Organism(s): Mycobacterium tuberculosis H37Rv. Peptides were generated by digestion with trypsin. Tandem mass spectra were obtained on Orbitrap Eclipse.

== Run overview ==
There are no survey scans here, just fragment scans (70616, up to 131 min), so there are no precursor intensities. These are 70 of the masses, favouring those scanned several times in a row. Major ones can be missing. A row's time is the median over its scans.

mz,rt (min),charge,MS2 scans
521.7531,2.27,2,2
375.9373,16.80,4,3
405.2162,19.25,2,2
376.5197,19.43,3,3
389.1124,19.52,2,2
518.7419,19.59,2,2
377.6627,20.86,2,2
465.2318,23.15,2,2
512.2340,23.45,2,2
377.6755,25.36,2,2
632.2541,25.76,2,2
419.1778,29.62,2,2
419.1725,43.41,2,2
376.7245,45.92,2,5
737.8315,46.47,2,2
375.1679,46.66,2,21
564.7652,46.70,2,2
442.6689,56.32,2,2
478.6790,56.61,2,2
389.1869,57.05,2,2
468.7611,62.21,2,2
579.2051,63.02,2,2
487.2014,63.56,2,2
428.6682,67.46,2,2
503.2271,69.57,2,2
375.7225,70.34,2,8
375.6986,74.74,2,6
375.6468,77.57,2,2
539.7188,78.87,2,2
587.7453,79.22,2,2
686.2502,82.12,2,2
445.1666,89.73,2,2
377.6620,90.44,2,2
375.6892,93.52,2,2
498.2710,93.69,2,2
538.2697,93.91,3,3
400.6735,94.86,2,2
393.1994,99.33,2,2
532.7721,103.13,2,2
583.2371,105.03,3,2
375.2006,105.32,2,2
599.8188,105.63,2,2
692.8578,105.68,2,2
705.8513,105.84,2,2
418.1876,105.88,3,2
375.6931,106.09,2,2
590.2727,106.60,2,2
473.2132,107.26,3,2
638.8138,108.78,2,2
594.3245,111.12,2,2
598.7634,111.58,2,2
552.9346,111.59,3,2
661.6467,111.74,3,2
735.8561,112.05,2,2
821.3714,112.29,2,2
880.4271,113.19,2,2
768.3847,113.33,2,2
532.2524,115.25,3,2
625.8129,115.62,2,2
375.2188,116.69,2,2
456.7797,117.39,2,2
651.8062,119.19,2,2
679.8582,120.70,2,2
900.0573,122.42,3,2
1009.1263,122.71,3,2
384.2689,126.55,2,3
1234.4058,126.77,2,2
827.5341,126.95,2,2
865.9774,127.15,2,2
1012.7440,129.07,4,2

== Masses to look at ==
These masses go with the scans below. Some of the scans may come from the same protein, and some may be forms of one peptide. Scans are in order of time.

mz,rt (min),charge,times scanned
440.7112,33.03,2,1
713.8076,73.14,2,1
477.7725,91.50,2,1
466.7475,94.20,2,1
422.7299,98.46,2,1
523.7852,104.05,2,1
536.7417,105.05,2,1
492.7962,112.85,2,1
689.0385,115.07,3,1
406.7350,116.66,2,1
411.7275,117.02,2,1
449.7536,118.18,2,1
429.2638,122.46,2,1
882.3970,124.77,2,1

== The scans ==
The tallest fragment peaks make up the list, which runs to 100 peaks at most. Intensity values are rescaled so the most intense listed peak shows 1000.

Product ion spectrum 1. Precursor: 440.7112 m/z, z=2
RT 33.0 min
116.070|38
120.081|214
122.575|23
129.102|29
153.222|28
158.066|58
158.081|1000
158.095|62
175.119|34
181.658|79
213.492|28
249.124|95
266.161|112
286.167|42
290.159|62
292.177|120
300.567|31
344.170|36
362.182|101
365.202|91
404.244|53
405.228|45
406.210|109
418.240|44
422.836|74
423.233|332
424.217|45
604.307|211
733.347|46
Peak annotations: immonium F at 120.081, y1-NH3 at 158.095, y1 at 175.119, a2 at 249.124, y4 at 418.240, y6 at 604.307, y7 at 733.347
First choice: FEGESVGR
Certainty: 0.98
From: Uncharacterized HTH-type transcriptional regulator Rv3095 (Rv3095, P9WMG3) (or a close relative)

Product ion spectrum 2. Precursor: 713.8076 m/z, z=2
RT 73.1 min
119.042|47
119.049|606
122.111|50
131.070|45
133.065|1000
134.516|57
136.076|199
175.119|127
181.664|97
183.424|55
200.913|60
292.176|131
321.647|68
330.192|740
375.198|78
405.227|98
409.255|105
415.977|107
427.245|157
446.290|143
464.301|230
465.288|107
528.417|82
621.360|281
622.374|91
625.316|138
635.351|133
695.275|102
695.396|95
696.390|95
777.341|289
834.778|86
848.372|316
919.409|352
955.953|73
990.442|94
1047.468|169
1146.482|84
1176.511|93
Peak annotations: immonium Y at 136.076, y1 at 175.119, y3 at 375.198, y7 at 777.341, y8 at 848.372, y9 at 919.409, y10 at 990.442, y11 at 1047.468, y12 at 1176.511
First choice: YSEGAAAGTEDAER
Certainty: 0.99
From: ESX-1 secretion-associated protein EspA (espA, P9WJE1)

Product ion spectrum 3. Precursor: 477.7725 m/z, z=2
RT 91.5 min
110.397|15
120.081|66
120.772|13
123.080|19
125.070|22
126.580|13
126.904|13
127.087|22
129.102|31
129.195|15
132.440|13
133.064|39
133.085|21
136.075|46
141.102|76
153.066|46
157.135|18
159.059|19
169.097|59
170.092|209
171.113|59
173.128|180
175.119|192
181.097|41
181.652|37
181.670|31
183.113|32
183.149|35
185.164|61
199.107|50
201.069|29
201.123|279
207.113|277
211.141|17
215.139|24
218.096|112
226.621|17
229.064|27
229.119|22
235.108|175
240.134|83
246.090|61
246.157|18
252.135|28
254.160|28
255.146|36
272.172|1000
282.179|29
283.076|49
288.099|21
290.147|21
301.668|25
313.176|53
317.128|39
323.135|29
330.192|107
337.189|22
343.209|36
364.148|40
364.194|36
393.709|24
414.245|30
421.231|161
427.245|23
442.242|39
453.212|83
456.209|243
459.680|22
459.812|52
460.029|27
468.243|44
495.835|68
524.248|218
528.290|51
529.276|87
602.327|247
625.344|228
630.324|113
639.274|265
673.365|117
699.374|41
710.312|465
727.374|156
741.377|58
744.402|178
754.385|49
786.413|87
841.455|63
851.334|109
Peak annotations: y1 at 175.119, a2 at 183.149, b3 at 282.179, y5²⁺ at 301.668, y6²⁺ at 337.189, y7-NH3²⁺ at 364.194, y8²⁺ at 421.231, y5 at 602.327, y6 at 673.365, y7-NH3 at 727.374, y7 at 744.402, y8 at 841.455
First choice: LPAAPQTTR
Certainty: 0.98
From: Probable cation-transporting ATPase I (ctpI, P9WPS5)
Another precursor seems to contribute: SLEPNAAPR/2 at m/z 477.75, with b2 at 201.123, y2 at 272.172, y3 at 343.209, y4 at 414.245, y5 at 528.290, y6 at 625.344, y7 at 754.385

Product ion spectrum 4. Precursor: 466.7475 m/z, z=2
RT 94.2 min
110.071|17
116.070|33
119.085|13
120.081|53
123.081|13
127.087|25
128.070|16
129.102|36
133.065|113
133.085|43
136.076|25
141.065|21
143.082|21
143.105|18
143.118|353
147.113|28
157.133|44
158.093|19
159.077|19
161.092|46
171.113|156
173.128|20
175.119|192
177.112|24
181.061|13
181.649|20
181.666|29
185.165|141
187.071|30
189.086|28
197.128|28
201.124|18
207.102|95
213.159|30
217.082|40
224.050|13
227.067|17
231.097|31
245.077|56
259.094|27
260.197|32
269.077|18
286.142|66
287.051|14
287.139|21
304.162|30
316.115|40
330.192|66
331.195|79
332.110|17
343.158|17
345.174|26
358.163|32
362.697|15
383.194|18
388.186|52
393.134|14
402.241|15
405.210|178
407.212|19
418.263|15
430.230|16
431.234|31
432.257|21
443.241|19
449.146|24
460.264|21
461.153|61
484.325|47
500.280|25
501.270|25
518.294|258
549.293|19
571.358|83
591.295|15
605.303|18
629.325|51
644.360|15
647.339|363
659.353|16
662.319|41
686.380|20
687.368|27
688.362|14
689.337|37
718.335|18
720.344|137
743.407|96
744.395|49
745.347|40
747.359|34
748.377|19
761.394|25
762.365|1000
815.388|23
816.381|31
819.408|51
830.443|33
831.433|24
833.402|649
Peak annotations: immonium F at 120.081, a2 at 143.118, y1-NH3 at 158.093, internal-AD-CO at 159.077, b2 at 171.113, y1 at 175.119, internal-AD at 187.071, b3 at 286.142, b4 at 383.194, y5 at 647.339, y6-NH3 at 745.347, y6 at 762.365, y7-NH3 at 816.381, y7 at 833.402
First choice: VADPIDFR
Certainty: 0.30
Could also be: TSGDSPIVR picked at isotope +1 (0.10)
Different peptides fit this precursor.
From: Uncharacterized protein (ERS027661_02372, A0A655A6Q8), if the peptide is right

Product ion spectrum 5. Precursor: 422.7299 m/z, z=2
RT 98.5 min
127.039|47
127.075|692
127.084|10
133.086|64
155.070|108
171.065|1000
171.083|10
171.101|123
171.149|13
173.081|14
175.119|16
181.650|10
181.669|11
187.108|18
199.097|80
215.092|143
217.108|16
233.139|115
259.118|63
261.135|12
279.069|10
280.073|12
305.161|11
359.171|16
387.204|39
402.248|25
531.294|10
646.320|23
Peak annotations: a2 at 171.149, y1 at 175.119, y3 at 402.248, y4 at 531.294, y5 at 646.320
First choice: VVDELNR
Certainty: 0.90
From: Trehalose monomycolate exporter MmpL3 (mmpL3, P9WJV5)

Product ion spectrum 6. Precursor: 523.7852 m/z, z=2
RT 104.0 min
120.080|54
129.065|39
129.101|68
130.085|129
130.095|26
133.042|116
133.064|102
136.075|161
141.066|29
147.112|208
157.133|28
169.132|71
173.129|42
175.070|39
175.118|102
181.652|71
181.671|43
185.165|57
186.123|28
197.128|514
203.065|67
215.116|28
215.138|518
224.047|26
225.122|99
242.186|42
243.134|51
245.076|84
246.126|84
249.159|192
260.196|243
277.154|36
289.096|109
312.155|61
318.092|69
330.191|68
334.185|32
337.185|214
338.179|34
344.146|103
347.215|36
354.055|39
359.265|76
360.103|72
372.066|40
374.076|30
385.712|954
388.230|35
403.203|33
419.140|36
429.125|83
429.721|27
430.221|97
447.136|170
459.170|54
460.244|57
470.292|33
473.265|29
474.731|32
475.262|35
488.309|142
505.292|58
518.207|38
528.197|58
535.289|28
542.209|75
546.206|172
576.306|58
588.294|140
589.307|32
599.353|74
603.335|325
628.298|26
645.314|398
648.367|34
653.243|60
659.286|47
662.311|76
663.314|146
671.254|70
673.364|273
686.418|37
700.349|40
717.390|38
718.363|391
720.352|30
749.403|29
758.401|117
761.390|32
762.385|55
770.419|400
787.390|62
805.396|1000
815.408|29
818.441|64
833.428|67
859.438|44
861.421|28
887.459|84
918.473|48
Peak annotations: immonium Y at 136.075, y1 at 175.118, a2 at 249.159, b2 at 277.154, y6²⁺ at 337.185, y7²⁺ at 385.712, y4 at 475.262, y5 at 576.306, y6 at 673.364, y7 at 770.419
First choice: YLPPTNSVR
Certainty: 0.99
From: Trehalose monomycolate exporter MmpL3 (mmpL3, P9WJV5)
Another precursor seems to contribute: ELSDDEVIK/2 at m/z 524.26, with y1 at 147.112, b2 at 243.134, y2 at 260.196, y3 at 359.265, y4 at 488.309, y5 at 603.335, y6 at 718.363, y7 at 805.396, y8 at 918.473

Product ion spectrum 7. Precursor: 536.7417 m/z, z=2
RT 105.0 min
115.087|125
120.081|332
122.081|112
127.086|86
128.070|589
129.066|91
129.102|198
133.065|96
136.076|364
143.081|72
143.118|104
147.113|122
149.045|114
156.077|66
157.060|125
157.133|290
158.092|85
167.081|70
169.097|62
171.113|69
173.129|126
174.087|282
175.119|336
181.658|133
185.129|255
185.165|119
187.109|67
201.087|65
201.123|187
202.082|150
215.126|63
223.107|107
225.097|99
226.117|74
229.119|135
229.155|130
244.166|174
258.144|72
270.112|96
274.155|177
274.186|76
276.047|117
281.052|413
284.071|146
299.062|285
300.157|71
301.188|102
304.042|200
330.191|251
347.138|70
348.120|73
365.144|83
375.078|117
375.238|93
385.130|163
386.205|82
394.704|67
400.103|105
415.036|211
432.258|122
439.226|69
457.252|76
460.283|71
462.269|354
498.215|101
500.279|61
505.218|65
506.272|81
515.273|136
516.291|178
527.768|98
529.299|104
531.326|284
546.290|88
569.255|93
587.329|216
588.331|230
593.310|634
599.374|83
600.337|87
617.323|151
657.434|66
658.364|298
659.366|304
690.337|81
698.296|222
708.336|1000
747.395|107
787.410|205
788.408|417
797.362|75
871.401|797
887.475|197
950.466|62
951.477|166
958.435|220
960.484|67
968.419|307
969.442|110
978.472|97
Peak annotations: immonium Y at 136.076, y1-NH3 at 158.092, a2 at 174.087, y1 at 175.119, b2 at 202.082, b3-H2O at 347.138, b3-NH3 at 348.120, b3 at 365.144, y3 at 375.238, y4 at 462.269, y5 at 593.310, y6 at 708.336, y7 at 871.401, y8 at 958.435
First choice: NSYDMSSLR
Certainty: 0.99
From: Probable fatty-acid-CoA ligase FadD4 (Fatty-acid-CoA synthetase) (Fatty-acid-CoA synthase) (fadD4, P96396)
Another precursor seems to contribute: ALVEAAGGQVR/2 at m/z 535.80, with b2 at 185.129, y2 at 274.186, y5 at 516.291, y6 at 587.329, y7 at 658.364, y8 at 787.410

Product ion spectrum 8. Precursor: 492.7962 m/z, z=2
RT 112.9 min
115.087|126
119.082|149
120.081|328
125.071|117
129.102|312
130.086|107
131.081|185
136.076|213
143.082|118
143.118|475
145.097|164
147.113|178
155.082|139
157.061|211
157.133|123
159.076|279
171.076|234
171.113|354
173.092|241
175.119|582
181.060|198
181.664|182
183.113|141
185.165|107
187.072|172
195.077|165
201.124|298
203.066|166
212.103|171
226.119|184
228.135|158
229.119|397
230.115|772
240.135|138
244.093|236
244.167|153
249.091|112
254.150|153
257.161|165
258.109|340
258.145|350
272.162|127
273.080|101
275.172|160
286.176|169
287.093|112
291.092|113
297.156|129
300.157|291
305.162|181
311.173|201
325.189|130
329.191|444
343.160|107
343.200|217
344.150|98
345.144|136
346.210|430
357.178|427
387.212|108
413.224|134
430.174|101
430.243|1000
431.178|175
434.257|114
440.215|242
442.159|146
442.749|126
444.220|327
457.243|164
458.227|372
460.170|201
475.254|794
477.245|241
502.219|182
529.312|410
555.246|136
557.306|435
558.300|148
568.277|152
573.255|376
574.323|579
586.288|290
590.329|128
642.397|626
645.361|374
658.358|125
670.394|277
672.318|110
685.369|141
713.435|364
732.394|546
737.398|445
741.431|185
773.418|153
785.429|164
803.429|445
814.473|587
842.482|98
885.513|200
Peak annotations: a2 at 143.118, b2 at 171.113, y1 at 175.119, a3 at 244.167, b3-H2O at 254.150, b3 at 272.162, internal-TAL at 286.176, b4-H2O at 325.189, b4 at 343.200, y4 at 430.243, y9-H2O²⁺ at 434.257, y5 at 529.312, y6 at 642.397, y7 at 713.435, y8 at 814.473, y9 at 885.513
First choice: VATALVPGTR
Certainty: 0.99
From: Uncharacterized protein Rv1424c (Rv1424c, P9WLX7)
Another precursor seems to contribute: SDIDAAVASAVEAQK/3 at m/z 492.25, with y1 at 147.113, b2 at 203.066, y2 at 275.172, y3 at 346.210, b4 at 431.178, y4 at 475.254, b5 at 502.219, b6 at 573.255, y5 at 574.323, y6 at 645.361, b7 at 672.318, y7 at 732.394, y8 at 803.429

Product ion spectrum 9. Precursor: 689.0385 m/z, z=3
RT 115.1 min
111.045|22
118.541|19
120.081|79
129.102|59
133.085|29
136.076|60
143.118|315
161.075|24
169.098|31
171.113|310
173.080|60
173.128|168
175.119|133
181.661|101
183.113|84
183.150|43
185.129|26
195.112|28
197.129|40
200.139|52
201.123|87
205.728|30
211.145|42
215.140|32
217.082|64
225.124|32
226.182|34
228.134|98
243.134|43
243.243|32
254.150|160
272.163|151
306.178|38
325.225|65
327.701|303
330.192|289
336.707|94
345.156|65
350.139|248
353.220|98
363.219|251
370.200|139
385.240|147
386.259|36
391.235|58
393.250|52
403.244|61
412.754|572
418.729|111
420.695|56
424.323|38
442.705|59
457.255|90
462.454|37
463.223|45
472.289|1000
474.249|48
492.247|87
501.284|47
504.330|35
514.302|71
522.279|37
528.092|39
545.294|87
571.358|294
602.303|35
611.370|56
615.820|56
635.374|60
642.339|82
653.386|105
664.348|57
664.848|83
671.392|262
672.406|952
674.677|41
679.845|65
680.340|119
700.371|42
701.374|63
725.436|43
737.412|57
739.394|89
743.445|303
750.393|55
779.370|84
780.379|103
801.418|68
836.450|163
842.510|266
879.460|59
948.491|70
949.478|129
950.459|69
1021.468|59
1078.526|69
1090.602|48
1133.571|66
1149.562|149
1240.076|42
Peak annotations: a2 at 143.118, b2 at 171.113, y1 at 175.119, y7²⁺ at 370.200, y8²⁺ at 418.729, y4 at 474.249, y5 at 545.294, y12²⁺ at 615.820, y6 at 642.339, y13²⁺ at 664.348, y13²⁺ iso1 at 664.848, b8 at 737.412, y7 at 739.394, y8 at 836.450, y11 at 1133.571
First choice: GISSPPVVPPPAEPPPAMPAR picked at isotope +1
Certainty: 0.99
From: Alpha-keto-acid decarboxylase (kdc, P9WG37)

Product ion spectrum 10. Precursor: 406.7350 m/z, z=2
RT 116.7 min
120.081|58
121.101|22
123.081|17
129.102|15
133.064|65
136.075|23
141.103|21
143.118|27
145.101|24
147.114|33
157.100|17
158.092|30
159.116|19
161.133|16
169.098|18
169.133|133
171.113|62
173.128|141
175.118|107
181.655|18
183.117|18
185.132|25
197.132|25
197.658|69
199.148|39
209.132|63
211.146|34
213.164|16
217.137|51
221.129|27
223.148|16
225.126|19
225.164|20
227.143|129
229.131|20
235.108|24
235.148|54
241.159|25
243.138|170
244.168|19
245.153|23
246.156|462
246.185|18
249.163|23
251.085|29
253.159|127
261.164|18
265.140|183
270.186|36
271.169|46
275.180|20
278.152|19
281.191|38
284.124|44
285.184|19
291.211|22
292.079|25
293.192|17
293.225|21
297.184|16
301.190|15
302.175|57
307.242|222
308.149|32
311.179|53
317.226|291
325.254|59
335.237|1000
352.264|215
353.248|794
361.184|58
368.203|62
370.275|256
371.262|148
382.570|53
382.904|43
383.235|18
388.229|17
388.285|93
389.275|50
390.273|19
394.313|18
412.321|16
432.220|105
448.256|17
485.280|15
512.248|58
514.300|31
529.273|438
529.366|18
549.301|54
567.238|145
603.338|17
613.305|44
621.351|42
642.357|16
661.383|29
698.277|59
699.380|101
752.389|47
Peak annotations: a2 at 143.118, y1-NH3 at 158.092, b2 at 171.113, y1 at 175.118, y2-NH3 at 229.131, y2 at 246.156, y5²⁺ at 265.140, internal-PAD at 284.124, y3 at 361.184, y4 at 432.220, y5-NH3 at 512.248, y5 at 529.273, b6-H2O at 549.301, y6 at 642.357, y7 at 699.380
First choice: LGLPADAR
Certainty: 0.99
From: Riboflavin biosynthesis protein RibBA (ribBA, P9WHF1) (or a close relative)

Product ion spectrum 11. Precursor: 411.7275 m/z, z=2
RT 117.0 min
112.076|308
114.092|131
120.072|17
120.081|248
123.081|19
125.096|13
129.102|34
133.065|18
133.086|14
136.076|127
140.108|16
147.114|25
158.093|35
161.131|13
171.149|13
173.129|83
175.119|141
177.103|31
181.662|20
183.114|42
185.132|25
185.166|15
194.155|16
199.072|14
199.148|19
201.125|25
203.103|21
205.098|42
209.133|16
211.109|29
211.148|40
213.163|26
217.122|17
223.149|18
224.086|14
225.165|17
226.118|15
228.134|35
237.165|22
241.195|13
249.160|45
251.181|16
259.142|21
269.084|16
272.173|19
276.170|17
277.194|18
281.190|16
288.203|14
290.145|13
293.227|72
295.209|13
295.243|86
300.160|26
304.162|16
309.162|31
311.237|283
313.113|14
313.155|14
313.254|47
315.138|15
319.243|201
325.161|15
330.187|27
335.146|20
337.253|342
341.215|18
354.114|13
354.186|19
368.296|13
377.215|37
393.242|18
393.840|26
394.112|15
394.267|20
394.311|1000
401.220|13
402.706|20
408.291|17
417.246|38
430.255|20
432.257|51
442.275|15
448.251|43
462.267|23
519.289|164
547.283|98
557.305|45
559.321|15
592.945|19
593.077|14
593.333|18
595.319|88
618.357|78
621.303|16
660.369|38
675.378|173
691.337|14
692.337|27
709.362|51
Peak annotations: immonium F at 120.081, y1-NH3 at 158.093, y1 at 175.119, b2-NH3 at 211.109, b2 at 228.134, y2-NH3 at 259.142, y2 at 276.170, y3 at 377.215, y4 at 448.251, a5 at 519.289, b5 at 547.283, y5 at 595.319, y6-NH3 at 692.337, y6 at 709.362
First choice: LNFATTR
Certainty: 0.99
From: cysteine-S-conjugate beta-lyase (Rv0075, O53620)

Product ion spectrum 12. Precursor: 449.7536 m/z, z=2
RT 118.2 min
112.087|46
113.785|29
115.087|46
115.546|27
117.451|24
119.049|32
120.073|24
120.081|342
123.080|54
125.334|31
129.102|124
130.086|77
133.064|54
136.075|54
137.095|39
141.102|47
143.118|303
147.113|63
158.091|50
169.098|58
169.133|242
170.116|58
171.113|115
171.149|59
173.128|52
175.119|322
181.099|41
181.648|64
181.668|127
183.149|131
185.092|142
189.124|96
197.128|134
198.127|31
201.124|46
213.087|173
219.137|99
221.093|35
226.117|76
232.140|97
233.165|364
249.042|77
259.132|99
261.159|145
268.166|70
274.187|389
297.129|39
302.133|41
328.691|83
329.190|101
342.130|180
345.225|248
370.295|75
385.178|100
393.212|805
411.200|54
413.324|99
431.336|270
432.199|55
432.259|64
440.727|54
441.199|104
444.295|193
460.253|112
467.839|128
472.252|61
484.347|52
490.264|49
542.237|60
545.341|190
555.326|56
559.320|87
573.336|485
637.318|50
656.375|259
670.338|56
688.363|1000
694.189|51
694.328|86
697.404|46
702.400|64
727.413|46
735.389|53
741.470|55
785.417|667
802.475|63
Peak annotations: immonium R-NH3 at 112.087, y1-NH3 at 158.091, y1 at 175.119, a2 at 183.149, y2 at 232.140, internal-PDE at 342.130, y3 at 345.225, y7²⁺ at 393.212, internal-PDEV at 441.199, y4 at 444.295, y5-H2O at 555.326, y5 at 573.336, y6 at 688.363, y7 at 785.417
First choice: IPDEVLGR
Certainty: 0.99
From: Phosphoribosylaminoimidazole-succinocarboxamide synthase (purC, P9WHN1)
Another precursor seems to contribute: GLAPVADVR/2 at m/z 449.26, with b2 at 171.113, y2 at 274.187, y4 at 460.253, y5 at 559.320, y6 at 656.375, y7 at 727.413

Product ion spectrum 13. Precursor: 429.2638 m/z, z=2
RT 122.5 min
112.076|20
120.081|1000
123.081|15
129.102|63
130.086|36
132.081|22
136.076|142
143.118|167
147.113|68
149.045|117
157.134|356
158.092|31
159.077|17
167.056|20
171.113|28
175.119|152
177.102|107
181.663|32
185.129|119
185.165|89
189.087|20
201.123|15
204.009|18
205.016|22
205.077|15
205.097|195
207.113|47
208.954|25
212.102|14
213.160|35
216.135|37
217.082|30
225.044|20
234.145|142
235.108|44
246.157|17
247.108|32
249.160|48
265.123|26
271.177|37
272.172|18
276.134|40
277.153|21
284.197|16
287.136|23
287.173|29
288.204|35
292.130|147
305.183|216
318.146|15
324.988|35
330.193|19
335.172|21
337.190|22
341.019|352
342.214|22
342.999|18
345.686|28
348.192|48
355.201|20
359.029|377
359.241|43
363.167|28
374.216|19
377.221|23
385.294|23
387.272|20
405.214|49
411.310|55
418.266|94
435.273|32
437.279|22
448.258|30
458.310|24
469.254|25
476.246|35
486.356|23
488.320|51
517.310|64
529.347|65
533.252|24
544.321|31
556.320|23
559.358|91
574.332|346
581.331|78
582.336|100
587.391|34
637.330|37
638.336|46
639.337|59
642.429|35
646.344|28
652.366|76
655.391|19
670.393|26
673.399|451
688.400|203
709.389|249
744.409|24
Peak annotations: a2 at 157.134, y1-NH3 at 158.092, y1 at 175.119, b2 at 185.129, y2-NH3 at 271.177, b3 at 284.197, internal-GSAA at 287.136, y2 at 288.204, y3-NH3 at 342.214, y3 at 359.241, y5 at 517.310, y6-H2O at 556.320, y6 at 574.332, y7-H2O at 655.391, y7 at 673.399
First choice: AIVGSAALR
Certainty: 0.99
From: Probable fatty-acid-CoA ligase FadD4 (Fatty-acid-CoA synthetase) (Fatty-acid-CoA synthase) (fadD4, P96396)
Another precursor seems to contribute: FGAYIASK/2 at m/z 428.73, with y1 at 147.113, b2 at 205.097, y2 at 234.145, b3 at 276.134, y3 at 305.183, y4 at 418.266, y5 at 581.331, y6 at 652.366, y7 at 709.389

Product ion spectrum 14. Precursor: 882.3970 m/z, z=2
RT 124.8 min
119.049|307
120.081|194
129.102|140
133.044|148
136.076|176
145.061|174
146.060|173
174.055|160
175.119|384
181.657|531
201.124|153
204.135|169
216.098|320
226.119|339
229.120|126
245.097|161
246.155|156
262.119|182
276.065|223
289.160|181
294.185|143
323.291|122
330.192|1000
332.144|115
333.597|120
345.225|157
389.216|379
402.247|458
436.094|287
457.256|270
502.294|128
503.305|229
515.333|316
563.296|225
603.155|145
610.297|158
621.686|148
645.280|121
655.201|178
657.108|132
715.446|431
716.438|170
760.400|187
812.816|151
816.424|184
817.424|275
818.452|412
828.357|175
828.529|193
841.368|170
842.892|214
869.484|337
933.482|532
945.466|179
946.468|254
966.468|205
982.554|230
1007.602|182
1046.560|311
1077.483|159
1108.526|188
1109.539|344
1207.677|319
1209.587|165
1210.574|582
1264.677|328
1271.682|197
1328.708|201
Peak annotations: a1 at 133.044, y1 at 175.119, y2 at 246.155, b2 at 276.065, y3 at 345.225, b3 at 436.094, y5 at 563.296, y8 at 818.452, y9-CH4SO at 869.484, y9 at 933.482, y10 at 1046.560, y12-CH4SO at 1207.677, y12 at 1271.682, y13 at 1328.708
First choice: C(cam)DC(cam)GPQLDAALAM(ox)VAR
Certainty: 0.99
From: Riboflavin biosynthesis protein RibBA (ribBA, P9WHF1)

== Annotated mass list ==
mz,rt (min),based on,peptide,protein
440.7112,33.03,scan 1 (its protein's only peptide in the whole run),FEGESVGR,Rv3095 (or a close relative) (rests on one peptide)
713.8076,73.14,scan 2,YSEGAAAGTEDAER,espA
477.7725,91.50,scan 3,LPAAPQTTR,ctpI
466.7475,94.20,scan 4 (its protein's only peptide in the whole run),VADPIDFR (only a guess),"Uncharacterized protein (A0A655A6Q8), if the peptide is right (rests on one peptide)"
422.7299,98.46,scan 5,VVDELNR,mmpL3
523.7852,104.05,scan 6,YLPPTNSVR,mmpL3
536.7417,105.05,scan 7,NSYDMSSLR,fadD4
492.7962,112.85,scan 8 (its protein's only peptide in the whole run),VATALVPGTR,Rv1424c (rests on one peptide)
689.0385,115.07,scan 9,GISSPPVVPPPAEPPPAMPAR picked at isotope +1,kdc
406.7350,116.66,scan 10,LGLPADAR,ribBA (or a close relative)
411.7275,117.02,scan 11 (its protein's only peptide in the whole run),LNFATTR,cysteine-S-conjugate beta-lyase (O53620) (rests on one peptide)
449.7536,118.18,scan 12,IPDEVLGR,purC
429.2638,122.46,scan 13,AIVGSAALR,fadD4
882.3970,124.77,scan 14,C(cam)DC(cam)GPQLDAALAM(ox)VAR,ribBA

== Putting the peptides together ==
- Scans 5 and 6: 2 peptides of Trehalose monomycolate exporter MmpL3 (mmpL3, P9WJV5). These scans cover residues 90-96 and 426-434 of its 944 residues.
- Scans 7 and 13: 2 peptides of Probable fatty-acid-CoA ligase FadD4 (Fatty-acid-CoA synthetase) (Fatty-acid-CoA synthase) (fadD4, P96396). These scans cover residues 129-137 and 299-307 of its 537 residues.
- Scans 10 and 14: 2 peptides of Riboflavin biosynthesis protein RibBA (ribBA, P9WHF1). These scans cover residues 275-290 and 332-339 of its 425 residues. 1 of the peptides could also come from a close relative.